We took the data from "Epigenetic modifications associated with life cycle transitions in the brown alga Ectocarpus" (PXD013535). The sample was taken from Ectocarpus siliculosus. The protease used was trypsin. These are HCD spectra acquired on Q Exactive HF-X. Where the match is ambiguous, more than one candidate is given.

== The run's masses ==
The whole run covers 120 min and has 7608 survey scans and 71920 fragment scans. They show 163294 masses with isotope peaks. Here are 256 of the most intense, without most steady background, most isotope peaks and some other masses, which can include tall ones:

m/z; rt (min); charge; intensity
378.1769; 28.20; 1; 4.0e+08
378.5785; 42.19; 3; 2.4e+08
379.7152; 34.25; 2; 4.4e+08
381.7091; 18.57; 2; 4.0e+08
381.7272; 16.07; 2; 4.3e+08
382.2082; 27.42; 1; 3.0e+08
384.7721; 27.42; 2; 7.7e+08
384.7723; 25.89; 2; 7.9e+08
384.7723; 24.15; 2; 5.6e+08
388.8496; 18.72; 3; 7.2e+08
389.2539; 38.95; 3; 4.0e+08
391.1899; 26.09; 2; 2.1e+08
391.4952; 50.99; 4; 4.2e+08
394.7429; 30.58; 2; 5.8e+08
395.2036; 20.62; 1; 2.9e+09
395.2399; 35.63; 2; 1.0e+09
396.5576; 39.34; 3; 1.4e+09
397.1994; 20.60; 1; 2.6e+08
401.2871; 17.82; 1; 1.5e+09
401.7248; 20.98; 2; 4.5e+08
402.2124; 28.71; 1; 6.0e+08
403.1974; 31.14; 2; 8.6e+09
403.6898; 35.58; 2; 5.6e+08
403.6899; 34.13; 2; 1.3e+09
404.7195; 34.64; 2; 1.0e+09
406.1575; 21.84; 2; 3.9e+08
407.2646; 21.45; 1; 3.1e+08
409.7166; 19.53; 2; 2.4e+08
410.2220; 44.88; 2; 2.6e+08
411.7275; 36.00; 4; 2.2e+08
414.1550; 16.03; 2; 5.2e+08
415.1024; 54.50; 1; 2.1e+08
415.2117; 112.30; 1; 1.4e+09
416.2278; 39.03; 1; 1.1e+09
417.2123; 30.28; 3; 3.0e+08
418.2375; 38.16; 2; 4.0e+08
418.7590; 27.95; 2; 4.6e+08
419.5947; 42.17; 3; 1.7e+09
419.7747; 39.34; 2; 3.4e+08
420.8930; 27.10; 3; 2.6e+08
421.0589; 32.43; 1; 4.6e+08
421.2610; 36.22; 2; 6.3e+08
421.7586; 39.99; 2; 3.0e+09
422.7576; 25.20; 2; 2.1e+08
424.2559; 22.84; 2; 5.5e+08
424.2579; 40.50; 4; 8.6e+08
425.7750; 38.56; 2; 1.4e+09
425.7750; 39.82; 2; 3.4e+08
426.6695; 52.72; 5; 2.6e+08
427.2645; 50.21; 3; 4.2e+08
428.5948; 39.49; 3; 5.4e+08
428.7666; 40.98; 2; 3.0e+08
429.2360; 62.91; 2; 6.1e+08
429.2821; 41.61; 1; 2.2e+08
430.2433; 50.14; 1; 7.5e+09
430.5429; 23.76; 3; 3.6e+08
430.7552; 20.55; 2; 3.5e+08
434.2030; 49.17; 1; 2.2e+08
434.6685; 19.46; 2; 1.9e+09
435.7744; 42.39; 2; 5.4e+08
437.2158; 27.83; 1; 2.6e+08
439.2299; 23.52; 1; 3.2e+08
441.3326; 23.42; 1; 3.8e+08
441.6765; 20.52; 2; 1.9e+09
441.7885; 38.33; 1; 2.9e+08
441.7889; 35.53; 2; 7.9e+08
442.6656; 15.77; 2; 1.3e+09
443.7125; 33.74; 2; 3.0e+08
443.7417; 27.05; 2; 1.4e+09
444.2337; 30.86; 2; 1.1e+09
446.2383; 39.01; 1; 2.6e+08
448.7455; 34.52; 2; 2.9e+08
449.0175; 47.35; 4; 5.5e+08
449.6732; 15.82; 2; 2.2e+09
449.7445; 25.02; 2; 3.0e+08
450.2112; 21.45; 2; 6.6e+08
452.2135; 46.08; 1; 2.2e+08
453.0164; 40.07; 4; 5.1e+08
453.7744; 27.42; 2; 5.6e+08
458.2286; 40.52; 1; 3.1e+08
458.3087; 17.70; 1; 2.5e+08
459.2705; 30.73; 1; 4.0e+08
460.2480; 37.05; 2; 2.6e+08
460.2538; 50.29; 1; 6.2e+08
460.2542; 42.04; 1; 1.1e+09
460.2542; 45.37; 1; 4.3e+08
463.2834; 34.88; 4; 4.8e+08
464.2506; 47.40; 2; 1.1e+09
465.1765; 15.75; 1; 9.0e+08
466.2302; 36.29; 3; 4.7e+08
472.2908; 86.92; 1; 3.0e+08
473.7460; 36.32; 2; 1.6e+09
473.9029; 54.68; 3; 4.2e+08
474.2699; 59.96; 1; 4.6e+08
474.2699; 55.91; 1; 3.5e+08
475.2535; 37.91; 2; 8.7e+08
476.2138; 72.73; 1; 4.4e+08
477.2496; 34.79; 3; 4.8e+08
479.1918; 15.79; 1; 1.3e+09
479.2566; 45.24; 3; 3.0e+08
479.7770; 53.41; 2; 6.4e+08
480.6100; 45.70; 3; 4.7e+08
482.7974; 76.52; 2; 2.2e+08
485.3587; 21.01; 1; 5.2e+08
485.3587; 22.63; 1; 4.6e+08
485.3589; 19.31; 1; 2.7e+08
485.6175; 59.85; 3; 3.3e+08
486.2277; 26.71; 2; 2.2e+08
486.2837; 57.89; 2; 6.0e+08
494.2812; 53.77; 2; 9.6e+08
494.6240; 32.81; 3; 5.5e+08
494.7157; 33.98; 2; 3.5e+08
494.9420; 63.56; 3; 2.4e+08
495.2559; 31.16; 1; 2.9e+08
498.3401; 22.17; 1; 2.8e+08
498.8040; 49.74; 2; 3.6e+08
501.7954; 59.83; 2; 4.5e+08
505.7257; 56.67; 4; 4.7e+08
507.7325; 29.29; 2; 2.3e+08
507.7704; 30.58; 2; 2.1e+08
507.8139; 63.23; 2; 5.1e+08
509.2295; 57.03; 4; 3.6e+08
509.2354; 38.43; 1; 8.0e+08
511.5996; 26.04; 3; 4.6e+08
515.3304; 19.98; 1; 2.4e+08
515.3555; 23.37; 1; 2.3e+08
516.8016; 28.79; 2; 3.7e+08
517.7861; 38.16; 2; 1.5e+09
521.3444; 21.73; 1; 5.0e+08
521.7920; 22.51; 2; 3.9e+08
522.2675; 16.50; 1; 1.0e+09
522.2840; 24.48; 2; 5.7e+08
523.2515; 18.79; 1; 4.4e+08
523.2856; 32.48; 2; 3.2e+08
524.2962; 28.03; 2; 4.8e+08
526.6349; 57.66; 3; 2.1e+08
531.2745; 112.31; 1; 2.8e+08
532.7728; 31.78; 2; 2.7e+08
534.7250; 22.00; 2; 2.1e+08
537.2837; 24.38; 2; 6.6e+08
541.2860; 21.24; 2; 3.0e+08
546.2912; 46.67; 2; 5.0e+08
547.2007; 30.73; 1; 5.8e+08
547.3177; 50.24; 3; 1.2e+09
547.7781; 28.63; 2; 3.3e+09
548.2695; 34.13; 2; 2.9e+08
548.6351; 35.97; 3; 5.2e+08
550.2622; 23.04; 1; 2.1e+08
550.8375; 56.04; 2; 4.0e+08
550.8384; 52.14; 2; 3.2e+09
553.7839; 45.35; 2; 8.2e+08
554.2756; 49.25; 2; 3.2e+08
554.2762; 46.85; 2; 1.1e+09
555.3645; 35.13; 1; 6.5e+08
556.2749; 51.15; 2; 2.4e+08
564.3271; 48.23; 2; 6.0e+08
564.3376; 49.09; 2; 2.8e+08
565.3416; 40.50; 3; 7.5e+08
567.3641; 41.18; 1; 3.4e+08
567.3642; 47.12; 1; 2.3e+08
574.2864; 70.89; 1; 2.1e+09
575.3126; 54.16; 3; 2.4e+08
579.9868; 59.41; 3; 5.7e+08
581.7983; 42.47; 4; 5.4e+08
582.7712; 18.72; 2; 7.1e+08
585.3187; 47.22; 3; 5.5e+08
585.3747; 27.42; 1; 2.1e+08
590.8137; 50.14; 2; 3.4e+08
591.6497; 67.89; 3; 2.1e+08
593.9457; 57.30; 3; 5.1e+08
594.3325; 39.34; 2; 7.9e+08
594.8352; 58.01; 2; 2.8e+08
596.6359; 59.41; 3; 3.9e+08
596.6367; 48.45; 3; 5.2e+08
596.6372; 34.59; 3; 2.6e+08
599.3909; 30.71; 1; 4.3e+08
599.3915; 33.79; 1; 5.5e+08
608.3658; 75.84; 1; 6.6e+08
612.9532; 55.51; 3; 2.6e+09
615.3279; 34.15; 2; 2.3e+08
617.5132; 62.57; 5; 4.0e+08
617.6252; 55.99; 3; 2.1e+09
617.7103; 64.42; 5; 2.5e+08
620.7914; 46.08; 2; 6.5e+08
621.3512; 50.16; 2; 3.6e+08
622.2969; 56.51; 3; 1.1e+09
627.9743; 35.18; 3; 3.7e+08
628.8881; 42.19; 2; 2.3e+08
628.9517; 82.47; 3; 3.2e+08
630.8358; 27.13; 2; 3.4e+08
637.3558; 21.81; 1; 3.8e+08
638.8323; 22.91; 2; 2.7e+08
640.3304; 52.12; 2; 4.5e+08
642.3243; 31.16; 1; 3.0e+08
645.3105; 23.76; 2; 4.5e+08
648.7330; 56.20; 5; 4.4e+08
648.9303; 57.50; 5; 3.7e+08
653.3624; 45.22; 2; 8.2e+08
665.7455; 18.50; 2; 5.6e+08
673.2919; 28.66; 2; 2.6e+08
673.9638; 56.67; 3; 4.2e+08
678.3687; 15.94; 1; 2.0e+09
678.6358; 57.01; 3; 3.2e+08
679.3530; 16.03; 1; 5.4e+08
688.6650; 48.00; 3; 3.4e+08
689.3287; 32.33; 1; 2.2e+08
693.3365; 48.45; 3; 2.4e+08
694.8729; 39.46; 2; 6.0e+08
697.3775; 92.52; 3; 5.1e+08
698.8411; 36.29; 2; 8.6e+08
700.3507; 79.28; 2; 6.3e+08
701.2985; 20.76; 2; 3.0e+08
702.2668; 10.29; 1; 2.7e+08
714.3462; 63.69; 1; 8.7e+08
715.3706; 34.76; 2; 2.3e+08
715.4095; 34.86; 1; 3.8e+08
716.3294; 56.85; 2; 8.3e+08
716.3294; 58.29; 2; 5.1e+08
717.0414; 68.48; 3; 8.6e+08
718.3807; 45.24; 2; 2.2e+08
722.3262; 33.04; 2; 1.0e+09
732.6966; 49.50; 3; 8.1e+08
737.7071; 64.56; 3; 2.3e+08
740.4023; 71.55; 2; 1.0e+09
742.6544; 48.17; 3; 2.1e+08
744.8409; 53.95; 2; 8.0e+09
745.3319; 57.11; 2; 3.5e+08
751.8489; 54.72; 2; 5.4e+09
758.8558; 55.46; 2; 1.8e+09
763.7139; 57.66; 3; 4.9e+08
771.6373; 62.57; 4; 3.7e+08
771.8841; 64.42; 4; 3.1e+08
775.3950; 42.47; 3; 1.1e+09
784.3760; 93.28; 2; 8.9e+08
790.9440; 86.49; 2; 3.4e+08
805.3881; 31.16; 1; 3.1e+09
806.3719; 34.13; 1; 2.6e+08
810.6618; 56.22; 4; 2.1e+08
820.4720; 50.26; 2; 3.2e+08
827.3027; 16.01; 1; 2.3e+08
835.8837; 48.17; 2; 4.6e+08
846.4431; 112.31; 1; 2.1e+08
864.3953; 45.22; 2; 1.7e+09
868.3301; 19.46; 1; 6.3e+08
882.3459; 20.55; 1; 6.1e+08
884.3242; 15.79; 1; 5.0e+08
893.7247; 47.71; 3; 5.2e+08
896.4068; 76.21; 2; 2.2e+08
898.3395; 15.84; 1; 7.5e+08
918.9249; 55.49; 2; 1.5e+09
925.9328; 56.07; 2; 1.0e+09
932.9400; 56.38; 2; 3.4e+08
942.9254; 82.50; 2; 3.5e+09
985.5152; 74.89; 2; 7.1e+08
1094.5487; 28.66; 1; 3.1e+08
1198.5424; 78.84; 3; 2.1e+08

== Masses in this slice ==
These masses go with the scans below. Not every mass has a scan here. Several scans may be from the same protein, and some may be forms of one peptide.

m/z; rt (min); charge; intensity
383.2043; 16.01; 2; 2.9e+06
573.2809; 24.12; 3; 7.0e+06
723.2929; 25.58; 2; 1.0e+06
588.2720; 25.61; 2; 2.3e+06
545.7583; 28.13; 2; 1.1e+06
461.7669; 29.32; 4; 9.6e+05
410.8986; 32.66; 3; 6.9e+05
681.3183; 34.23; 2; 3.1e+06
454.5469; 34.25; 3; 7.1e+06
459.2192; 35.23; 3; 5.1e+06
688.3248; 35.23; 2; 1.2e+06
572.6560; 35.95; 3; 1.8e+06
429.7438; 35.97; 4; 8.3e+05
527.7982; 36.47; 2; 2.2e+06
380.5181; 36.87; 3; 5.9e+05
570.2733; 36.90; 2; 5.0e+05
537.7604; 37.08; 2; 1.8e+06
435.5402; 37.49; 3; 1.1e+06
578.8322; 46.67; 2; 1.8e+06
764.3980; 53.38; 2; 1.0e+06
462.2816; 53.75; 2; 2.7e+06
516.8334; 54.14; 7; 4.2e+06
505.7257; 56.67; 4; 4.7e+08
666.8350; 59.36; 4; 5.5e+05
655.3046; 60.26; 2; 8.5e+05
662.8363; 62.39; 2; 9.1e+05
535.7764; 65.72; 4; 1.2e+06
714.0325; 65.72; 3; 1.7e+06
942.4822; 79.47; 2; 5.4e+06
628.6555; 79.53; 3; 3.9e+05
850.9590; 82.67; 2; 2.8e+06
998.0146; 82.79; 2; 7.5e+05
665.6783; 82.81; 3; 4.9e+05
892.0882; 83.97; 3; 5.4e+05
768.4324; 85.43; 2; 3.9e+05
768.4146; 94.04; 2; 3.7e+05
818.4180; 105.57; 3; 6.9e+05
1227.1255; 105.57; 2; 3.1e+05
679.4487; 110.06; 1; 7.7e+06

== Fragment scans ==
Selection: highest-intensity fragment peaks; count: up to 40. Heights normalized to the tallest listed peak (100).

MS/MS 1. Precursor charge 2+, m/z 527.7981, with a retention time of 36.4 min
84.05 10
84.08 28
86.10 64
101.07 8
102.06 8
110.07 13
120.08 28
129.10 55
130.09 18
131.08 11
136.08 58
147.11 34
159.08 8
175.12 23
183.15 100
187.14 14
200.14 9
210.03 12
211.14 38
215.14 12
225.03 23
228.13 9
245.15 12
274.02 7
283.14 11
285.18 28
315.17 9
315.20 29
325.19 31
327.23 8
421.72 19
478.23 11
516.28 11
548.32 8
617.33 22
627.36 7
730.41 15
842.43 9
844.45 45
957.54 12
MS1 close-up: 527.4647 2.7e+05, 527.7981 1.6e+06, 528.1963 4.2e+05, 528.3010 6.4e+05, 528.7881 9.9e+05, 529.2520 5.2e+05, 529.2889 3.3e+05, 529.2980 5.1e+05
What each peak is: 147.11 = y1, 315.20 = y3, 516.28 = y5, 617.33 = y6, 730.41 = y7, 844.45 = y8, 957.54 = y9, 211.14 = b2, 325.19 = b3, 129.10 = y1-H2O, 130.09 = y1-NH3, 200.14 = y2-H2O, 183.15 = a2, 187.14 = int LT-CO, 215.14 = int LT, 228.13 = int LN, 84.08 = imm. K-NH3, 86.10 = imm. L/I
Proposed peptide: PLNLTSNPAK
Match confidence: 99%
Lower-ranked matches: none in contention
Source protein: Light harvesting complex protein (LHCP49, D7G3A4)

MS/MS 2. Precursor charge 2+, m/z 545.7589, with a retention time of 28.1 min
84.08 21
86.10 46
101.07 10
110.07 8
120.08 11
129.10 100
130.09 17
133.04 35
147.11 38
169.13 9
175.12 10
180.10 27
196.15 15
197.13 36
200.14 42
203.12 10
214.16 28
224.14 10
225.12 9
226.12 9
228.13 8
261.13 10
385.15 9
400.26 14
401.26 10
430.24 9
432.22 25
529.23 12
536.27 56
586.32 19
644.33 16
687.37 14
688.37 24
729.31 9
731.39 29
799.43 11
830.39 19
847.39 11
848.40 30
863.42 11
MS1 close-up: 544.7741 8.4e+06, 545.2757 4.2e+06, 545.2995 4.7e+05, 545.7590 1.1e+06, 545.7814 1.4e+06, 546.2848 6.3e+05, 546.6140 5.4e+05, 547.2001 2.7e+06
What each peak is: 147.11 = y1, 644.33 = y6, 830.39 = y8, 261.13 = b2, 129.10 = y1-H2O, 130.09 = y1-NH3, 197.13 = b2-CH4SO, 84.08 = imm. K-NH3, 86.10 = imm. L/I
Proposed peptide: LM(+15.99)DAPEDGVK
Match confidence: 90%
Lower-ranked matches: none in contention
Source protein: peptidylprolyl isomerase (Esi_0197_0055, D8LHP1)

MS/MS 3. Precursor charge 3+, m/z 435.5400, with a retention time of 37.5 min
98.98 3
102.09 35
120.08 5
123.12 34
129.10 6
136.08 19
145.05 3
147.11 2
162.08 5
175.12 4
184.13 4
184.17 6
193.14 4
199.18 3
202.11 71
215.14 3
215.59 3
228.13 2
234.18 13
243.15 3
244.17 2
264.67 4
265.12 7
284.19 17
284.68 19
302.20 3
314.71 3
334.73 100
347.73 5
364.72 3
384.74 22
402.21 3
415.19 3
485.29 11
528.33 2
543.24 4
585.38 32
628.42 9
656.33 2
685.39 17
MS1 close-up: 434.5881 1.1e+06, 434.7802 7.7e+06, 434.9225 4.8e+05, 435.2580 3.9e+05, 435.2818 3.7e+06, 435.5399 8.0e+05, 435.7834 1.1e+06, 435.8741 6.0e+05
What each peak is: 175.12 = y1, 415.19 = y3, 543.24 = y4, 656.33 = y5, 265.12 = a2, 136.08 = imm. Y
Proposed peptide: YELNEIQHCR
Match confidence: 65%
Lower-ranked matches: none in contention
Source protein: Light harvesting complex protein (LHCP49, D7G3A4), if the peptide is right

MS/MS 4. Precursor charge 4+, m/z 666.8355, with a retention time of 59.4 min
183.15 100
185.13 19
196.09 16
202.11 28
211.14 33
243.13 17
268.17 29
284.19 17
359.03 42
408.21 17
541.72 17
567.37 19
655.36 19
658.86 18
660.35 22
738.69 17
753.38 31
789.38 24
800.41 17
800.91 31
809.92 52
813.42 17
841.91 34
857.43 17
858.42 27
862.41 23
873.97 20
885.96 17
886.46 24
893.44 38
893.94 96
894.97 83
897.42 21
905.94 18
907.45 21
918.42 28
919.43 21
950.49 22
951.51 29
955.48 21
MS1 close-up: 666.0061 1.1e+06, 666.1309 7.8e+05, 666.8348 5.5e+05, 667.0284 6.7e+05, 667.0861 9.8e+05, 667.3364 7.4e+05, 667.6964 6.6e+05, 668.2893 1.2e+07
What each peak is: 841.91 = y15++, 905.94 = y16++, 955.48 = y17++, 897.42 = y16-NH3++
Proposed peptide: VGDQLLEVQGENVKGIDFDEGM(+15.99)KK
Match confidence: 60%
Lower-ranked matches: none in contention
Source protein: peptidylprolyl isomerase (Esi_0197_0055, D8LHP1), if the peptide is right

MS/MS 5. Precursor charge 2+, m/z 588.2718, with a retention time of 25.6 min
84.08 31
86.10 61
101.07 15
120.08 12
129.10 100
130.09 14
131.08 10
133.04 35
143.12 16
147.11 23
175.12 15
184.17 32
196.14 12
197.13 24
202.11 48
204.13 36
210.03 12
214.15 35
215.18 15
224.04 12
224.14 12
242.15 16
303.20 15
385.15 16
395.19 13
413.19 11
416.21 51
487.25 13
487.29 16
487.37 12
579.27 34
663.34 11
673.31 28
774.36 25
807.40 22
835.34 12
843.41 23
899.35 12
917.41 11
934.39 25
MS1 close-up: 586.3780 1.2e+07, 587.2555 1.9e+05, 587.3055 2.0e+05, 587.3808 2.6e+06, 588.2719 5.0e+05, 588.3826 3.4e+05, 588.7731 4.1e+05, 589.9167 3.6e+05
What each peak is: 147.11 = y1, 204.13 = y2, 416.21 = y4, 487.25 = y5, 673.31 = y7, 774.36 = y8, 934.39 = y9, 242.15 = b2, 129.10 = y1-H2O, 130.09 = y1-NH3, 224.14 = b2-H2O, 385.15 = b3-NH3, 101.07 = a1, 214.15 = a2, 579.27 = p-H2O++, 84.08 = imm. K-NH3, 86.10 = imm. L/I, 133.04 = imm. C(cam)
Proposed peptide: QLC(+57.02)TGEAPDGK
Match confidence: 99%
Lower-ranked matches: none in contention
Source protein: peptidylprolyl isomerase (Esi_0197_0055, D8LHP1)

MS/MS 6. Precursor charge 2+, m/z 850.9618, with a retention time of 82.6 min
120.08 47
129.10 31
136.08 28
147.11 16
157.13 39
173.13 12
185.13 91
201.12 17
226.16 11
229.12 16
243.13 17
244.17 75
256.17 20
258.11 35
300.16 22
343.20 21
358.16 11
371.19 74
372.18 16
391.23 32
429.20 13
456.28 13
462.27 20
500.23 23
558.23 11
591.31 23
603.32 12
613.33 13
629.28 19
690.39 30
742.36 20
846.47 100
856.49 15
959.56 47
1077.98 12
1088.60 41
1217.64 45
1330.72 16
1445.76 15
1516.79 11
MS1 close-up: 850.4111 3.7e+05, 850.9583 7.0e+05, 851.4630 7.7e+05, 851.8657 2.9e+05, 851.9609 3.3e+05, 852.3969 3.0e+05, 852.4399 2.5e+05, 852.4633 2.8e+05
What each peak is: 1217.64 = y11, 1330.72 = y12, 1516.79 = y14, 185.13 = b2, 371.19 = b4, 690.39 = b14-H2O++, 157.13 = a2, 343.20 = a4, 258.11 = int AEG, 300.16 = int EGL
Proposed peptide: LAEGLATLQATKEAER
Match confidence: 25%
Lower-ranked matches: none in contention
Source protein: AAA+ ATPase domain-containing protein (Esi_0227_0026, D7FS39), if the peptide is right

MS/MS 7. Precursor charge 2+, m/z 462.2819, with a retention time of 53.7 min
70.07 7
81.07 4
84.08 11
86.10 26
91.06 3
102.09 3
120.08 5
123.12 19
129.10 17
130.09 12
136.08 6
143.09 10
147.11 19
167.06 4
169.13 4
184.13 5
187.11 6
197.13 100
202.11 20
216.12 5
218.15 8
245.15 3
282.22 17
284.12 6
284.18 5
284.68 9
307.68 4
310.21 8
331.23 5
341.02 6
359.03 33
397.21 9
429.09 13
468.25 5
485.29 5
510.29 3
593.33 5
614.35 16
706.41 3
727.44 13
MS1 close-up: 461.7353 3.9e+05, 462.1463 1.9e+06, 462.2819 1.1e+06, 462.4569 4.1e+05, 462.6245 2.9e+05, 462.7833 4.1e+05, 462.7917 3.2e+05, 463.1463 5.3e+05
What each peak is: no assignments
Proposed peptide: not identified

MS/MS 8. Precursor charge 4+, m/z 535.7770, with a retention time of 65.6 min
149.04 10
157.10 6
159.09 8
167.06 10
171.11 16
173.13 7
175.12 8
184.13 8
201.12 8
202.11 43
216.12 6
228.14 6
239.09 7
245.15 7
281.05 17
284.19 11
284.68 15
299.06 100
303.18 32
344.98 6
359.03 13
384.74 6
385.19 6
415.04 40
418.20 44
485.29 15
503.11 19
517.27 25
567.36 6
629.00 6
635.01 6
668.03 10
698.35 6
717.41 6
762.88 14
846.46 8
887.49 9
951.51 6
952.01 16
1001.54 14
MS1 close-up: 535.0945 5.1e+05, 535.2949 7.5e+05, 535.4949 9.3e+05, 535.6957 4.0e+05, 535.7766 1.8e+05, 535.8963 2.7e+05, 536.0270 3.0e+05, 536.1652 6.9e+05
What each peak is: 175.12 = y1, 303.18 = y3, 418.20 = y4, 517.27 = y5, 385.19 = b3, 698.35 = b12++, 762.88 = b13++, 171.11 = a2, 159.09 = imm. W
Proposed peptide: TPWLDDKHVVFGEVVDGAR
Match confidence: 90%
Lower-ranked matches: none in contention
Source protein: peptidylprolyl isomerase (Esi_0197_0055, D8LHP1)

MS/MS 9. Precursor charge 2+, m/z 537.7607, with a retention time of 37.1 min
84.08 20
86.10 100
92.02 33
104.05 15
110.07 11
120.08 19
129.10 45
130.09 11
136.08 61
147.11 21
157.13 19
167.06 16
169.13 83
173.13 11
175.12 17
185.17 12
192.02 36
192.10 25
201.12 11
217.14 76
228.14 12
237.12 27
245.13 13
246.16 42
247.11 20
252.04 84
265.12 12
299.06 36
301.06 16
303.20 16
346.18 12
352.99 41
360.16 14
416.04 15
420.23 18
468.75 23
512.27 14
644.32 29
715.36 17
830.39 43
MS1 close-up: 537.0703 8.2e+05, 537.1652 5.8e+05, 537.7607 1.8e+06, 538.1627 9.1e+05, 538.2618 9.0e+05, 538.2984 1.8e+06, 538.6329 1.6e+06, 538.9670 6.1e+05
Relative to scan 2, the neutral mass is about 16.00 Da lighter. Recurring here: that scan's y1, y6 and y8. Moved by the same mass: that scan's b2 to 245.13.
What each peak is: 147.11 = y1, 303.20 = y3, 644.32 = y6, 715.36 = y7, 830.39 = y8, 245.13 = b2, 360.16 = b3, 129.10 = y1-H2O, 130.09 = y1-NH3, 217.14 = a2, 84.08 = imm. K-NH3, 86.10 = imm. L/I, 104.05 = imm. M
Proposed peptide: LMDAPEDGVK
Match confidence: 99%
Lower-ranked matches: none in contention
Source protein: peptidylprolyl isomerase (Esi_0197_0055, D8LHP1)

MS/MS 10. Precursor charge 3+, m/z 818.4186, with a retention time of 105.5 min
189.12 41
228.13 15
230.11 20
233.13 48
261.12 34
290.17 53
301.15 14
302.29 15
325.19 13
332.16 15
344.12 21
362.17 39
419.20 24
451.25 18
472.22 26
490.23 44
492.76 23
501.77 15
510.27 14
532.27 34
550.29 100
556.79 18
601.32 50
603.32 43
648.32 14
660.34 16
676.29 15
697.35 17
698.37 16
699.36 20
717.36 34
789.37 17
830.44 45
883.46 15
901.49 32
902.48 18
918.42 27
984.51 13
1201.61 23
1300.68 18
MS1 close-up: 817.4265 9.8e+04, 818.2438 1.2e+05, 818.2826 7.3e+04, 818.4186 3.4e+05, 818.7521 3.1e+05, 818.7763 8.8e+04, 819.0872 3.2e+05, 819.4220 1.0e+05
What each peak is: 189.12 = y2, 290.17 = y3, 550.29 = y5, 697.35 = y6, 332.16 = b3, 419.20 = b4, 490.23 = b5, 603.32 = b6, 660.34 = b7, 717.36 = b8, 830.44 = b9, 901.49 = b10, 1300.68 = b14, 532.27 = y5-H2O, 472.22 = b5-H2O, 699.36 = b8-H2O, 883.46 = b10-H2O, 984.51 = b11-H2O, 228.13 = int LN, 230.11 = int TQ, 233.13 = int PY-CO, 261.12 = int PY, 301.15 = int ATQ, 344.12 = int NGGD, 362.17 = int PYT
Proposed peptide: LAM(+15.99)SAIGGIATQAVLNGGDFPYTGL
Match confidence: 99%
Lower-ranked matches: none in contention
Source protein: Light harvesting complex protein (LHCP49, D7G3A4)

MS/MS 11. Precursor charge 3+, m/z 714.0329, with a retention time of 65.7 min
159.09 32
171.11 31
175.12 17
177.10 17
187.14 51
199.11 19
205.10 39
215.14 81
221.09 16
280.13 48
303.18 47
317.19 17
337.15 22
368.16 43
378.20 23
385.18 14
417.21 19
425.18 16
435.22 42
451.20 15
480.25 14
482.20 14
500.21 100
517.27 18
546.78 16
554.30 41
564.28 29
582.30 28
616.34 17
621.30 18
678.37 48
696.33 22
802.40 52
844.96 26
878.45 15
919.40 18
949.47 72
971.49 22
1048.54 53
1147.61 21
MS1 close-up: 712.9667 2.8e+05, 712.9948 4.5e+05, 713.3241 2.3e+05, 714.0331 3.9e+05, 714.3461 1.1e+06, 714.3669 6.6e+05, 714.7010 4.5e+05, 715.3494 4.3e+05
The same neutral mass as scan 8, at another charge and at about the same time. The peaks in common include scan 8's b3, y1, y3 and y5.
What each peak is: 175.12 = y1, 303.18 = y3, 517.27 = y5, 616.34 = y6, 802.40 = y8, 949.47 = y9, 1048.54 = y10, 1147.61 = y11, 878.45 = y16++, 971.49 = y17++, 199.11 = b2, 385.18 = b3, 546.78 = b9++, 171.11 = a2, 159.09 = imm. W
Proposed peptide: TPWLDDKHVVFGEVVDGAR
Match confidence: 99%
Lower-ranked matches: none in contention
Source protein: peptidylprolyl isomerase (Esi_0197_0055, D8LHP1)

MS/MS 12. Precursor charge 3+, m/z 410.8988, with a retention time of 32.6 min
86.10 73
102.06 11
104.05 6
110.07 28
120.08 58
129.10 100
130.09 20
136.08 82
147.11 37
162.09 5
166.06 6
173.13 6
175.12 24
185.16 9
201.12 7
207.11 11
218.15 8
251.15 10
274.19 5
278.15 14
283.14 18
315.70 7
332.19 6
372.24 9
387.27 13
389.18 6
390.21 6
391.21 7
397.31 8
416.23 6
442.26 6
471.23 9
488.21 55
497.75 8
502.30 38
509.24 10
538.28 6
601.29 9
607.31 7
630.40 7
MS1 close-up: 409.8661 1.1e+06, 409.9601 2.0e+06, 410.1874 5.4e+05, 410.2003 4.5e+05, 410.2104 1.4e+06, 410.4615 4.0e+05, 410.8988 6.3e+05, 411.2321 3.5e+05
What each peak is: 175.12 = y1, 274.19 = y2, 387.27 = y3, 502.30 = y4, 630.40 = y5, 315.70 = y5++, 372.24 = y6++, 488.21 = b4, 601.29 = b5, 86.10 = imm. L/I, 102.06 = imm. E
Proposed peptide: SREDLKDLVR
Match confidence: 99%
Lower-ranked matches: none in contention
Source protein: Thioredoxin domain-containing protein (Esi_0099_0037, D8LU97)

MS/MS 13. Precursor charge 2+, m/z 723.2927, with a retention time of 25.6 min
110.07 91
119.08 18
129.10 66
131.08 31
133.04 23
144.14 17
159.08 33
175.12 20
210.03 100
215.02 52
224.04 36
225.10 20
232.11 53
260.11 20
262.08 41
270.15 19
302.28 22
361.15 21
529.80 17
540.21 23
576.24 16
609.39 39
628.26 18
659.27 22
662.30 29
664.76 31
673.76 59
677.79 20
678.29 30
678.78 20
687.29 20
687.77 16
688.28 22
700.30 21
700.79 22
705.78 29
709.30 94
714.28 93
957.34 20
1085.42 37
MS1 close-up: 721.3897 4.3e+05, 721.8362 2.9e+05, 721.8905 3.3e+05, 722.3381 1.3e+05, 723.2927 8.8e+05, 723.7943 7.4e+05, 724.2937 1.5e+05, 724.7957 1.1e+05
What each peak is: no assignments
Proposed peptide: unknown

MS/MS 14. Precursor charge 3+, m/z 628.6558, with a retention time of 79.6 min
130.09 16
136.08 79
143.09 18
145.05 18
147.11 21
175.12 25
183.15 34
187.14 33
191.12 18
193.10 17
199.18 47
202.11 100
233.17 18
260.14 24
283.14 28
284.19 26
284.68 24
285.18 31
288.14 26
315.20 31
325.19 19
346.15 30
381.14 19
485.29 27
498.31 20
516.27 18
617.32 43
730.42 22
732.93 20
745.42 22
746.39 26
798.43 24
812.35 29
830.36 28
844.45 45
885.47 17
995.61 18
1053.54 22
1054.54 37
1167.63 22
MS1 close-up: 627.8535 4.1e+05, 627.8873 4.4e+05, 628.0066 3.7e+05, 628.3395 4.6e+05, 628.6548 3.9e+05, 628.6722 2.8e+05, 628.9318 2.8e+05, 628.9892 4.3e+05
Compared with scan 1, the neutral mass is about 829.36 Da heavier. Recurring here: that scan's y1, y3, y5, y6, y7 and y8.
What each peak is: 147.11 = y1, 315.20 = y3, 516.27 = y5, 617.32 = y6, 730.42 = y7, 844.45 = y8, 283.14 = b3, 830.36 = b8, 130.09 = y1-NH3, 381.14 = b4-NH3, 812.35 = b8-H2O, 325.19 = int PLN
Proposed peptide: QPGDFGLDPLNLTSNPAK
Match confidence: 90%
Lower-ranked matches: none in contention
Source protein: Light harvesting complex protein (LHCP49, D7G3A4)

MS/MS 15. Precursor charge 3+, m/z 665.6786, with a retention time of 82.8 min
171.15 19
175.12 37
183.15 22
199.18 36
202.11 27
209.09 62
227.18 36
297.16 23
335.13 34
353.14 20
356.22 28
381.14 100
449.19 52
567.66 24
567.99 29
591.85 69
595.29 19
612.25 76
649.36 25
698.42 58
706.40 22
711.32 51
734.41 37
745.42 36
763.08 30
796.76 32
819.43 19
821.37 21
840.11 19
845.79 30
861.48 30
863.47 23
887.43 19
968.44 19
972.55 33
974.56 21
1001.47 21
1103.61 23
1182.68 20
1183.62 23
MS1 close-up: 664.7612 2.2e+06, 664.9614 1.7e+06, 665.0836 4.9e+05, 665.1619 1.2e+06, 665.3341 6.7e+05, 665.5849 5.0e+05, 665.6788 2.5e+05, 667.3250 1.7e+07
What each peak is: 745.42 = y7, 972.55 = y9, 1182.68 = y11, 591.85 = y11++, 649.36 = y12++, 734.41 = y14++, 209.09 = b2, 381.14 = b4, 353.14 = a4
Proposed peptide: (-17.03)-QPGDFGLDPLNLTSNPAKK
Match confidence: 90%
Lower-ranked matches: none in contention
Source protein: Light harvesting complex protein (LHCP49, D7G3A4)

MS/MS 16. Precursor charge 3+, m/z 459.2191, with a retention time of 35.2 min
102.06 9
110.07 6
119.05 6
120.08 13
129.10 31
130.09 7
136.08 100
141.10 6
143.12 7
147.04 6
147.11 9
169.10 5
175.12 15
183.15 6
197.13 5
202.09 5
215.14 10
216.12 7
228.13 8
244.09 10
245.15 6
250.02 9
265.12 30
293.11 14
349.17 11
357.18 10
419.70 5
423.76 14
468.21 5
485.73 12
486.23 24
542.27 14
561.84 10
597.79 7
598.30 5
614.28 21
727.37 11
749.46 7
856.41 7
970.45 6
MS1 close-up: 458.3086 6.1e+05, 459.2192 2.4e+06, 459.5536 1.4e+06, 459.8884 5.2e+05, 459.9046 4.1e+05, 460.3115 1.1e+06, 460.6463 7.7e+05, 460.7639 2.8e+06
What each peak is: 349.17 = y2, 486.23 = y3, 614.28 = y4, 727.37 = y5, 856.41 = y6, 970.45 = y7, 485.73 = y7++, 542.27 = y8++, 293.11 = b2, 468.21 = y3-H2O, 419.70 = y6-H2O++, 597.79 = y9-H2O++, 265.12 = a2, 228.13 = int LN, 244.09 = int NE, 357.18 = int ELN, 102.06 = imm. E, 110.07 = imm. H, 136.08 = imm. Y
Proposed peptide: YELNEIQHC(+57.02)R(+14.02)
Match confidence: 99%
Lower-ranked matches: none in contention
Source protein: Light harvesting complex protein (LHCP49, D7G3A4)

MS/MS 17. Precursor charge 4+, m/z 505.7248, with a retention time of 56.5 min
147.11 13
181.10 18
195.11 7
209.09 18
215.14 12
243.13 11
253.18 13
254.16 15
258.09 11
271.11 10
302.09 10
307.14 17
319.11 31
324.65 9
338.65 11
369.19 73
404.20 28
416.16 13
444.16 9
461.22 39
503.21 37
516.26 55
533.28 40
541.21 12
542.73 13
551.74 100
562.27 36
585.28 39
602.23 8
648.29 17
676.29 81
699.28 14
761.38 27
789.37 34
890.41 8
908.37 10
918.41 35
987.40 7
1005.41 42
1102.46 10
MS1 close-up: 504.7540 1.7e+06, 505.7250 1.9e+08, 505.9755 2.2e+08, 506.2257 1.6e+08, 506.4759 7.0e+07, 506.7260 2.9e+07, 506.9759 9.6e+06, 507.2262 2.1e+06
What each peak is: no assignments
Proposed peptide: no peptide assigned

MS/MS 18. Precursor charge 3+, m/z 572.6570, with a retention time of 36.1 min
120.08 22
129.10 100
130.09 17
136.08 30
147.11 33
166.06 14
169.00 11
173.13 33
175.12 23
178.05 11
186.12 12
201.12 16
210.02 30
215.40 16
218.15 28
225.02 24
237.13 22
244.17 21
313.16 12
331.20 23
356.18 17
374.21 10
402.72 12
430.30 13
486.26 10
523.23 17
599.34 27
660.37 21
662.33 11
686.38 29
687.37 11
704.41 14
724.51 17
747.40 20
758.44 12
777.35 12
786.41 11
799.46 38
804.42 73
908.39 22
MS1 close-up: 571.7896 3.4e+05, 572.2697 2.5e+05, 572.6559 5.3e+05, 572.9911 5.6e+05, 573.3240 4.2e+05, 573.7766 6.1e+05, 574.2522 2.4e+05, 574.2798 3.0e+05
What each peak is: 147.11 = y1, 331.20 = y3, 660.37 = y7, 747.40 = y8, 374.21 = y8++, 804.42 = y9, 402.72 = y9++, 758.44 = y15++, 201.12 = b2, 686.38 = b6, 799.46 = b7, 129.10 = y1-H2O, 130.09 = y1-NH3, 786.41 = y9-H2O, 173.13 = a2, 486.26 = int KDIE
Proposed peptide: TVKDIELLGSSGGKPSK
Match confidence: 99%
Lower-ranked matches: none in contention
Source protein: peptidylprolyl isomerase (Esi_0197_0055, D8LHP1)

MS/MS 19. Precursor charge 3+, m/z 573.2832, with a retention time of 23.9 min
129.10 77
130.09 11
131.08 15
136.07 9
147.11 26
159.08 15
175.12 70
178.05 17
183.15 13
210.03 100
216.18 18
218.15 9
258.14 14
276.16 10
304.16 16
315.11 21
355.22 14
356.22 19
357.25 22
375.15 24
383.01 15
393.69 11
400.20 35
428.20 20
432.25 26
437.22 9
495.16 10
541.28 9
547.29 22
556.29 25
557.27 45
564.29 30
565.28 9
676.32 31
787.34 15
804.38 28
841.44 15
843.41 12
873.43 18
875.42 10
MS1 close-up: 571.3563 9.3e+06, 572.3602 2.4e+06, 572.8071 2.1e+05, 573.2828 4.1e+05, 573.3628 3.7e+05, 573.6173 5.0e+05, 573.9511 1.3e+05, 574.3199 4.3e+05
What each peak is: 175.12 = y1, 432.25 = y4, 547.29 = y5, 676.32 = y6, 804.38 = y7, 875.42 = y8, 843.41 = b9, 787.34 = y7-NH3, 393.69 = y7-H2O++, 258.14 = int GTV
Proposed peptide: VKEVADGGSAQEDGTVR
Match confidence: 90%
Lower-ranked matches: none in contention
Source protein: peptidylprolyl isomerase (Esi_0197_0055, D8LHP1)

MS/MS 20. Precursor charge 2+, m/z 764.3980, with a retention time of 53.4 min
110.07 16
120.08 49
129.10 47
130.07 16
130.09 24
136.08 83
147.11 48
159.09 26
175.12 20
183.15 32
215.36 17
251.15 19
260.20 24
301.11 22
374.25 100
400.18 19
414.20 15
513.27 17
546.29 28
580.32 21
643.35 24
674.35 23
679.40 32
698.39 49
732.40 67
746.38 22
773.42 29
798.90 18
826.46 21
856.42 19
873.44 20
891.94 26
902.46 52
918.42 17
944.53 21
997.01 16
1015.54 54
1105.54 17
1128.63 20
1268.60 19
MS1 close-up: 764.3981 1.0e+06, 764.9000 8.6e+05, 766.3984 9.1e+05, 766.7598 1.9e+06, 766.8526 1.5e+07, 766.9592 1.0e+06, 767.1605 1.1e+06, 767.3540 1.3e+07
What each peak is: 147.11 = y1, 546.29 = y5, 674.35 = y6, 773.42 = y7, 902.46 = y8, 1015.54 = y9, 1128.63 = y10, 400.18 = b4, 513.27 = b5, 130.09 = y1-NH3, 129.10 = a2, 301.11 = int GDQ, 414.20 = int GDQL
Proposed peptide: VGDQLLEVQGENVK
Match confidence: 90%
Lower-ranked matches: none in contention
Source protein: peptidylprolyl isomerase (Esi_0197_0055, D8LHP1)

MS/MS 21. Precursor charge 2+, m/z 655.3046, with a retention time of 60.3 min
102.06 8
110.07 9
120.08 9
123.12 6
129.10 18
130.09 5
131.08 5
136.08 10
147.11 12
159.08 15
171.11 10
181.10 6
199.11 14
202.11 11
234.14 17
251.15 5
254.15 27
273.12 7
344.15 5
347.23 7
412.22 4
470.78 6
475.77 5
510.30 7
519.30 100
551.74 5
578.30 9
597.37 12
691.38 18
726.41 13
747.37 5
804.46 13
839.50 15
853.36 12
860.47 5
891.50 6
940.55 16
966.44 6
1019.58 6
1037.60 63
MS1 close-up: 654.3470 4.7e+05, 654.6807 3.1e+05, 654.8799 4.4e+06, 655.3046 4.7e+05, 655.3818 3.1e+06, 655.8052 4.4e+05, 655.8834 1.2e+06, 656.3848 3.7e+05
What each peak is: 147.11 = y1, 853.36 = y6, 966.44 = y7, 159.08 = b2, 273.12 = b3, 344.15 = b4, 129.10 = y1-H2O, 130.09 = y1-NH3, 131.08 = a2
Proposed peptide: TGNALC(+57.02)SWSWK
Match confidence: 90%
Lower-ranked matches: none in contention
Source protein: Protein required for ethanol metabolism (Esi_0295_0043, D7FVM5)
Further peaks fit a co-eluting peptide: ASIPTIEHLLSK (2+, m/z 654.88): 234.14 = y2, 347.23 = y3, 597.37 = y5, 726.41 = y6, 839.50 = y7, 940.55 = y8, 1037.60 = y9

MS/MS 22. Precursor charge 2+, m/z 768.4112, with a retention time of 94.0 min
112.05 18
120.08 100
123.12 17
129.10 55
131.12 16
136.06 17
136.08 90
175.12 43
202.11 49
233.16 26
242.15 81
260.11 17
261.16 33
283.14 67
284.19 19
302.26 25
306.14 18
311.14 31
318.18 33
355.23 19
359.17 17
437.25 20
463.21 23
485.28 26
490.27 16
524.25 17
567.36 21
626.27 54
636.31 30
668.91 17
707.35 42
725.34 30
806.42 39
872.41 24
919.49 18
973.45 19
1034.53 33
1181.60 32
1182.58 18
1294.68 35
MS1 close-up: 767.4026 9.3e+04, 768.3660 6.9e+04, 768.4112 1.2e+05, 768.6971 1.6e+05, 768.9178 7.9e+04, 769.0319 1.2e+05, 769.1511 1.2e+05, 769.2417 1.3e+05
What each peak is: 175.12 = y1, 636.31 = y6, 707.35 = y7, 806.42 = y8, 919.49 = y9, 1034.53 = y10, 1181.60 = y11, 1294.68 = y12, 242.15 = b2, 355.23 = b3, 120.08 = imm. F
Proposed peptide: LQLFDLVAGGAFER
Match confidence: 99%
Lower-ranked matches: none in contention
Source protein: Uncharacterized protein (Esi_0367_0007, D7FZF6)

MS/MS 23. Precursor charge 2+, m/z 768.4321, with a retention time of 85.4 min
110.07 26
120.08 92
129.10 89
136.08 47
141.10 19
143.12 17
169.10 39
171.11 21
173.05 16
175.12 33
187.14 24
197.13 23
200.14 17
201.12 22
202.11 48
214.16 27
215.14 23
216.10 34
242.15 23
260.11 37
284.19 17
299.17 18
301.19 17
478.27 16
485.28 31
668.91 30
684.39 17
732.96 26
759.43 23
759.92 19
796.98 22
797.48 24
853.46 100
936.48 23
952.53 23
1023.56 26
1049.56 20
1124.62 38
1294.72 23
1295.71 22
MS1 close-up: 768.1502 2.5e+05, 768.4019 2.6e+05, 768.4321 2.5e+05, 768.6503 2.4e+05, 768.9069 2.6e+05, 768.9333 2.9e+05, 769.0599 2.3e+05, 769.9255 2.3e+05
What each peak is: 175.12 = y1, 853.46 = y7, 952.53 = y8, 1023.56 = y9, 1124.62 = y10, 1294.72 = y12, 242.15 = b2, 299.17 = b3, 214.16 = a2, 759.43 = p-H2O++, 759.92 = p-NH3++, 120.08 = imm. F
Proposed peptide: QLGLTAVPSFVTFR
Match confidence: 98%
Lower-ranked matches: none in contention
Source protein: Thioredoxin domain-containing protein (Esi_0099_0037, D8LU97)

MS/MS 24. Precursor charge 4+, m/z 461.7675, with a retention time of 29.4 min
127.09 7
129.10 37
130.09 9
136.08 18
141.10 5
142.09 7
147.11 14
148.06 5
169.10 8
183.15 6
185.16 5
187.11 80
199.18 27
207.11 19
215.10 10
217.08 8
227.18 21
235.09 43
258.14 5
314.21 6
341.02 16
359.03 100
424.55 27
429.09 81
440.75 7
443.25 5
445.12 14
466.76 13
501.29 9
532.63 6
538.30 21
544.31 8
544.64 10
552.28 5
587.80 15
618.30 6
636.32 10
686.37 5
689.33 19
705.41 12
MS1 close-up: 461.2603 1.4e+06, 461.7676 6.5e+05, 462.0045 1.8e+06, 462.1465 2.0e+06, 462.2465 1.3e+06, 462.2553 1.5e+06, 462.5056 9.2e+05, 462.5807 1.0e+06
Relative to scan 18, the neutral mass is about 128.09 Da heavier. Shared peaks include scan 18's b6 and y1. Moved by the same mass, divided by the ion's charge: scan 18's y9++ to 466.76 (y10++ here).
What each peak is: 147.11 = y1, 466.76 = y10++, 686.37 = b6, 129.10 = y1-H2O, 130.09 = y1-NH3
Proposed peptide: TVKDIELLGSSGGKPSKK
Match confidence: 60%
Lower-ranked matches: none in contention
Source protein: peptidylprolyl isomerase (Esi_0197_0055, D8LHP1), if the peptide is right

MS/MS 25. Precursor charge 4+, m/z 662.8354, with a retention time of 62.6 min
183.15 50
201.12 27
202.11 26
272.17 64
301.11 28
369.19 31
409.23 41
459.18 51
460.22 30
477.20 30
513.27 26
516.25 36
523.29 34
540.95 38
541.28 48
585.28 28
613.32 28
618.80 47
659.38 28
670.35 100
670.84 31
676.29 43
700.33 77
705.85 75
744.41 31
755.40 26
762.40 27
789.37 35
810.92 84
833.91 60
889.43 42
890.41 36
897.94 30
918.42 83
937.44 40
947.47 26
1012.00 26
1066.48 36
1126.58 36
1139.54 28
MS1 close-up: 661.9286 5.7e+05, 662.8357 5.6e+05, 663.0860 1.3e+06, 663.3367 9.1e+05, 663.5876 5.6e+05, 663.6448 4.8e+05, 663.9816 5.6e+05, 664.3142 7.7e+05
What each peak is: 1139.54 = y10, 833.91 = y15++, 897.94 = y16++, 947.47 = y17++, 1012.00 = y18++, 513.27 = b5, 755.40 = b7, 889.43 = y16-NH3++
Proposed peptide: VGDQLLEVQGENVKGIDFDEGMKK
Match confidence: 90%
Lower-ranked matches: none in contention
Source protein: peptidylprolyl isomerase (Esi_0197_0055, D8LHP1)

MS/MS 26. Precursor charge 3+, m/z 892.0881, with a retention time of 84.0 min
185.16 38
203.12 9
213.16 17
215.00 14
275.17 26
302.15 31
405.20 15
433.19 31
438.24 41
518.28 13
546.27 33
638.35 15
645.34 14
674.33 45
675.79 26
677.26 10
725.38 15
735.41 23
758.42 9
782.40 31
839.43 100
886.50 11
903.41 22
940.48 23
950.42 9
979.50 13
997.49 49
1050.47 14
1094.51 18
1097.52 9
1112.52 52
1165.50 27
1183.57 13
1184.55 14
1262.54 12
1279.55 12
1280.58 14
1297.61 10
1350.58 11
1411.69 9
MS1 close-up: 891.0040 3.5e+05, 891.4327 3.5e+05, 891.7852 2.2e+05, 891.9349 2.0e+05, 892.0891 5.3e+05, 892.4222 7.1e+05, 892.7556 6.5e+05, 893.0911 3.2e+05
What each peak is: 275.17 = y3, 438.24 = y4, 638.35 = y6, 725.38 = y7, 782.40 = y8, 839.43 = y9, 940.48 = y10, 997.49 = y11, 1112.52 = y12, 1297.61 = y14, 213.16 = b2, 645.34 = b6, 758.42 = b7, 1094.51 = y12-H2O, 1280.58 = y14-NH3, 185.16 = a2, 302.15 = int PGF, 433.19 = int PGFM, 546.27 = int PGFML, 674.33 = int PGFMLQ
Proposed peptide: VIPGFMLQGGDFDNADGTGGSSIYGAK
Match confidence: 99%
Lower-ranked matches: none in contention
Source protein: peptidylprolyl isomerase (Esi_0197_0055, D8LHP1)

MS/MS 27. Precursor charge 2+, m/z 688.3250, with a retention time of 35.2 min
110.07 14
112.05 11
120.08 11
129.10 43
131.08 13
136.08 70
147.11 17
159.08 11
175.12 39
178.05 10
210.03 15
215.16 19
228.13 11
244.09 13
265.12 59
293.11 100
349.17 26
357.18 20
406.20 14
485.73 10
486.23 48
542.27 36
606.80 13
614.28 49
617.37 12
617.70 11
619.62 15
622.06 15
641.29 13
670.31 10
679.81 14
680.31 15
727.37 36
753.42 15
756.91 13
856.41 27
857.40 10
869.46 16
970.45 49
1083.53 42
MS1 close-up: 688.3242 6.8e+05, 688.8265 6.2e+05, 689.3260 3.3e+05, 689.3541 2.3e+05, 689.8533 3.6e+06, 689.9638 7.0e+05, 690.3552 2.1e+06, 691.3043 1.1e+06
The same neutral mass as scan 16, at another charge and at about the same time. The peaks in common include that scan's y2, y3, y4, y5, y6, y7, y7++ and y8++.
What each peak is: 349.17 = y2, 486.23 = y3, 614.28 = y4, 727.37 = y5, 856.41 = y6, 970.45 = y7, 485.73 = y7++, 1083.53 = y8, 542.27 = y8++, 606.80 = y9++, 293.11 = b2, 406.20 = b3, 265.12 = a2, 679.81 = p-NH3++, 228.13 = int LN, 244.09 = int NE, 357.18 = int ELN, 110.07 = imm. H, 136.08 = imm. Y, 680.31 = p-NH3++ isotope
Proposed peptide: YELNEIQHC(+57.02)R(+14.02)
Match confidence: 99%
Lower-ranked matches: none in contention
Source protein: Light harvesting complex protein (LHCP49, D7G3A4)

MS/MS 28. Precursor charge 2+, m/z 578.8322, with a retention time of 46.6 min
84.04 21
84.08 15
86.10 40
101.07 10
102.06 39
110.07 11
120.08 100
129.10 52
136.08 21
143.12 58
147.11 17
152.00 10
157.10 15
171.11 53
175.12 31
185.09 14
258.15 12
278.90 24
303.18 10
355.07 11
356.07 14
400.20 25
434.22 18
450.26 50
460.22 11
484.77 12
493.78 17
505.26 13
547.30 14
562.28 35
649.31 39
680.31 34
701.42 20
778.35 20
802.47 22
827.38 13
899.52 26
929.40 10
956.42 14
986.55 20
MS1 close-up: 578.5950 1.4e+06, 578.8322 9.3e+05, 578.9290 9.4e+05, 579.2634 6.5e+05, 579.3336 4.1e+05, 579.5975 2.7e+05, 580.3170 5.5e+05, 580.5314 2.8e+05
What each peak is: 147.11 = y1, 701.42 = y7, 802.47 = y8, 899.52 = y9, 450.26 = y9++, 986.55 = y10, 493.78 = y10++, 171.11 = b2, 258.15 = b3, 129.10 = y1-H2O, 484.77 = y10-H2O++, 143.12 = a2, 84.04 = imm. E-H2O, 84.08 = imm. K-NH3, 86.10 = imm. L/I, 102.06 = imm. E
Proposed peptide: AVSPTGEVVGLK
Match confidence: 90%
Lower-ranked matches: none in contention
Source protein: Thioredoxin domain-containing protein (Esi_0099_0037, D8LU97)

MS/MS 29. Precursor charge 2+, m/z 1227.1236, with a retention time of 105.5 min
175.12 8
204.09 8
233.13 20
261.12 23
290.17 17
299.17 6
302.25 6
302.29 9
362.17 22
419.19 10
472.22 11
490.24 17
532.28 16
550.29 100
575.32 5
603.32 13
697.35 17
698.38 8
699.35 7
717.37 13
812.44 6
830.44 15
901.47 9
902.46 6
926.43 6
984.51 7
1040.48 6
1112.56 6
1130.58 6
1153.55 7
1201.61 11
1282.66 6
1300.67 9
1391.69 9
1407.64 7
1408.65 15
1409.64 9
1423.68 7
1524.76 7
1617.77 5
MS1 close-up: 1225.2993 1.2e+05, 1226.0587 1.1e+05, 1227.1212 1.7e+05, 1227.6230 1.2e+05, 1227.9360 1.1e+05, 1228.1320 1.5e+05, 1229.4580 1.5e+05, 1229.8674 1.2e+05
Same neutral mass as scan 10, in a different charge state and at about the same time. Shared peaks include that scan's b5, b6, b8, b9, b10, y3, y5 and y6.
What each peak is: 290.17 = y3, 550.29 = y5, 697.35 = y6, 926.43 = y9, 1040.48 = y10, 1153.55 = y11, 419.19 = b4, 490.24 = b5, 603.32 = b6, 717.37 = b8, 830.44 = b9, 901.47 = b10, 1130.58 = b12, 1201.61 = b13, 532.28 = y5-H2O, 472.22 = b5-H2O, 699.35 = b8-H2O, 812.44 = b9-H2O, 984.51 = b11-H2O, 1112.56 = b12-H2O, 1282.66 = b14-H2O, 575.32 = a6, 233.13 = int PY-CO, 261.12 = int PY, 362.17 = int PYT
Proposed peptide: LAM(+15.99)SAIGGIATQAVLNGGDFPYTGL
Match confidence: 99%
Lower-ranked matches: none in contention
Source protein: Light harvesting complex protein (LHCP49, D7G3A4)

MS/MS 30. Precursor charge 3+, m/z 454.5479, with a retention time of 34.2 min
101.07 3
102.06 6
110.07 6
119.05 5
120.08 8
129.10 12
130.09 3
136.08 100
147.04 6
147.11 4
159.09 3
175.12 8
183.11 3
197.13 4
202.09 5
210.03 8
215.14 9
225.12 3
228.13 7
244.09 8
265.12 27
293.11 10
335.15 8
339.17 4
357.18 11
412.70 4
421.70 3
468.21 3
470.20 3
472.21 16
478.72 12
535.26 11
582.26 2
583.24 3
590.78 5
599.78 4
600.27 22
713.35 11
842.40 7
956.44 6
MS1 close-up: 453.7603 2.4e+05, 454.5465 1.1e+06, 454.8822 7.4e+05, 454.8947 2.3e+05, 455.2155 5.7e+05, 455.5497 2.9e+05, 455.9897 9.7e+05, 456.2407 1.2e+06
Against scan 27, the neutral mass is about 14.01 Da lighter. The peaks in common include scan 27's b2. Moved by the same mass: that scan's y2 to 335.15, y3 to 472.21, y4 to 600.27, y5 to 713.35, y6 to 842.40.
What each peak is: 175.12 = y1, 335.15 = y2, 472.21 = y3, 600.27 = y4, 713.35 = y5, 357.18 = y5++, 842.40 = y6, 421.70 = y6++, 956.44 = y7, 478.72 = y7++, 535.26 = y8++, 599.78 = y9++, 293.11 = b2, 583.24 = y4-NH3, 412.70 = y6-H2O++, 590.78 = y9-H2O++, 265.12 = a2, 228.13 = int LN, 244.09 = int NE, 101.07 = imm. Q, 102.06 = imm. E, 110.07 = imm. H, 136.08 = imm. Y
Proposed peptide: YELNEIQHC(+57.02)R
Match confidence: 99%
Lower-ranked matches: none in contention
Source protein: Light harvesting complex protein (LHCP49, D7G3A4)

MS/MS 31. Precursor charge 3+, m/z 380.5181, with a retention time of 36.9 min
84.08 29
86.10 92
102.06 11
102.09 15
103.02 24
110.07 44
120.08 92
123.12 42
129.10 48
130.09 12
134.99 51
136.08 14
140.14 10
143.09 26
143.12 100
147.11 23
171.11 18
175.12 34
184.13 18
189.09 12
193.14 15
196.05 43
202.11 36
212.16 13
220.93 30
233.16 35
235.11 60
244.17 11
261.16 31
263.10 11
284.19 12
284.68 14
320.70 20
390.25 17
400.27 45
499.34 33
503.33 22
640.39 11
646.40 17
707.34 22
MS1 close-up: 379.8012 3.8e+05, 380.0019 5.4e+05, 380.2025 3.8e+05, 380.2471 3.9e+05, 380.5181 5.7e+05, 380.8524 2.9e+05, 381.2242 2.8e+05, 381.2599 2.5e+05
What each peak is: 147.11 = y1, 707.34 = y6, 171.11 = b2, 129.10 = y1-H2O, 130.09 = y1-NH3, 143.12 = a2, 84.08 = imm. K-NH3, 86.10 = imm. L/I, 102.06 = imm. E, 120.08 = imm. F
Proposed peptide: GIDFDEGMKK
Match confidence: 90%
Lower-ranked matches: none in contention
Source protein: peptidylprolyl isomerase (Esi_0197_0055, D8LHP1)

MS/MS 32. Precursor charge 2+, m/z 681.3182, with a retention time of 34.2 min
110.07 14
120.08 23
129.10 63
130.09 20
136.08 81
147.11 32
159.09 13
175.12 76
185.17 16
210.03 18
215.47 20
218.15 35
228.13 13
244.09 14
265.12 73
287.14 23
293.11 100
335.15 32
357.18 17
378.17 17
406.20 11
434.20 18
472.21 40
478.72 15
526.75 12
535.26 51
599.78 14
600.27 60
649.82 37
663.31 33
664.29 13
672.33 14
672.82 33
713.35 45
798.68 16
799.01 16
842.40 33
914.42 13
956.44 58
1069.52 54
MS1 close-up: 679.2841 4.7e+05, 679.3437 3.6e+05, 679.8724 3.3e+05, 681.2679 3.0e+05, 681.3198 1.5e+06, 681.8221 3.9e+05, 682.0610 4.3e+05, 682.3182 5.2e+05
The same neutral mass as scan 30, at another charge and at about the same time. Shared peaks include that scan's y4, y5, y5++, y6, y7, y7++, y8++ and y9++.
What each peak is: 175.12 = y1, 335.15 = y2, 472.21 = y3, 600.27 = y4, 713.35 = y5, 357.18 = y5++, 842.40 = y6, 956.44 = y7, 478.72 = y7++, 1069.52 = y8, 535.26 = y8++, 599.78 = y9++, 293.11 = b2, 406.20 = b3, 526.75 = y8-NH3++, 265.12 = a2, 228.13 = int LN, 244.09 = int NE, 110.07 = imm. H, 136.08 = imm. Y
Proposed peptide: YELNEIQHC(+57.02)R
Match confidence: 99%
Lower-ranked matches: none in contention
Source protein: Light harvesting complex protein (LHCP49, D7G3A4)

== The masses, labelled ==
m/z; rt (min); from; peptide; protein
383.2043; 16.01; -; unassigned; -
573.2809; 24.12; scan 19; VKEVADGGSAQEDGTVR; peptidylprolyl isomerase (D8LHP1)
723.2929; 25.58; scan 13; unassigned; -
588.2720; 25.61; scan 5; QLC(+57.02)TGEAPDGK; peptidylprolyl isomerase (D8LHP1)
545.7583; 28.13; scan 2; LM(+15.99)DAPEDGVK; peptidylprolyl isomerase (D8LHP1)
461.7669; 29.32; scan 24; TVKDIELLGSSGGKPSKK (uncertain); peptidylprolyl isomerase (D8LHP1), if the peptide is right
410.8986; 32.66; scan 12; SREDLKDLVR; Thioredoxin domain-containing protein (D8LU97)
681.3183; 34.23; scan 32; YELNEIQHC(+57.02)R; LHCP49
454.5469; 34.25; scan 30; YELNEIQHC(+57.02)R; LHCP49
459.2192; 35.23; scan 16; YELNEIQHC(+57.02)R(+14.02); LHCP49
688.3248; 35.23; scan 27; YELNEIQHC(+57.02)R(+14.02); LHCP49
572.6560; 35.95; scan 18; TVKDIELLGSSGGKPSK; peptidylprolyl isomerase (D8LHP1)
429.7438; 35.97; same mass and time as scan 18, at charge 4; TVKDIELLGSSGGKPSK; peptidylprolyl isomerase (D8LHP1)
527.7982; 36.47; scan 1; PLNLTSNPAK; LHCP49
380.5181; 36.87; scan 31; GIDFDEGMKK; peptidylprolyl isomerase (D8LHP1)
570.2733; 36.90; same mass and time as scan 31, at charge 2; GIDFDEGMKK; peptidylprolyl isomerase (D8LHP1)
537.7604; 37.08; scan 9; LMDAPEDGVK; peptidylprolyl isomerase (D8LHP1)
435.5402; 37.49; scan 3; YELNEIQHCR (uncertain); LHCP49, if the peptide is right
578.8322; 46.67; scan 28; AVSPTGEVVGLK; Thioredoxin domain-containing protein (D8LU97)
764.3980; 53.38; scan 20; VGDQLLEVQGENVK; peptidylprolyl isomerase (D8LHP1)
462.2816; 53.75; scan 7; unassigned; -
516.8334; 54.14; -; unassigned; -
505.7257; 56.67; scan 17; unassigned; -
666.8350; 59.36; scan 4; VGDQLLEVQGENVKGIDFDEGM(+15.99)KK (uncertain); peptidylprolyl isomerase (D8LHP1), if the peptide is right
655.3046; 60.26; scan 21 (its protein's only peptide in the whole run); TGNALC(+57.02)SWSWK; Protein required for ethanol metabolism (D7FVM5) (rests on one peptide)
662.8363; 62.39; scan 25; VGDQLLEVQGENVKGIDFDEGMKK; peptidylprolyl isomerase (D8LHP1)
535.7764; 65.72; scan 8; TPWLDDKHVVFGEVVDGAR; peptidylprolyl isomerase (D8LHP1)
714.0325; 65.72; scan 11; TPWLDDKHVVFGEVVDGAR; peptidylprolyl isomerase (D8LHP1)
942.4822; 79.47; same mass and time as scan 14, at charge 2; QPGDFGLDPLNLTSNPAK; LHCP49
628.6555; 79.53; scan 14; QPGDFGLDPLNLTSNPAK; LHCP49
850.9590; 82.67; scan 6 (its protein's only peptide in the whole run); LAEGLATLQATKEAER (only a guess); AAA+ ATPase domain-containing protein (D7FS39), if the peptide is right (rests on one peptide)
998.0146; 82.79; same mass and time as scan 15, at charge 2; (-17.03)-QPGDFGLDPLNLTSNPAKK; LHCP49
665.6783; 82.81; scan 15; (-17.03)-QPGDFGLDPLNLTSNPAKK; LHCP49
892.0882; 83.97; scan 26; VIPGFMLQGGDFDNADGTGGSSIYGAK; peptidylprolyl isomerase (D8LHP1)
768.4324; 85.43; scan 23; QLGLTAVPSFVTFR; Thioredoxin domain-containing protein (D8LU97)
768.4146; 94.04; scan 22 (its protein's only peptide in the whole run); LQLFDLVAGGAFER; Uncharacterized protein (D7FZF6) (rests on one peptide)
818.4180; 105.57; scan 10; LAM(+15.99)SAIGGIATQAVLNGGDFPYTGL; LHCP49
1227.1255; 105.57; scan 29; LAM(+15.99)SAIGGIATQAVLNGGDFPYTGL; LHCP49
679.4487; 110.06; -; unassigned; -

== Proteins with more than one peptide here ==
- Scans 1, 10, 14, 15, 16, 27, 29, 30 and 32: 5 peptides of Light harvesting complex protein (LHCP49, D7G3A4). These scans cover residues 181-199 and 202-236 of its 236 residues. Scan 3 may belong here too.
- Scans 2, 5, 8, 9, 11, 18, 19, 20, 25, 26 and 31: 9 peptides of peptidylprolyl isomerase (Esi_0197_0055, D8LHP1). These scans cover residues 110-160, 208-218, 228-254 and 291-326 of its 336 residues. Scans 4 and 24 may belong here too.
- Scans 12, 23 and 28: 3 peptides of Thioredoxin domain-containing protein (Esi_0099_0037, D8LU97). These scans cover residues 396-417 and 466-479 of its 505 residues.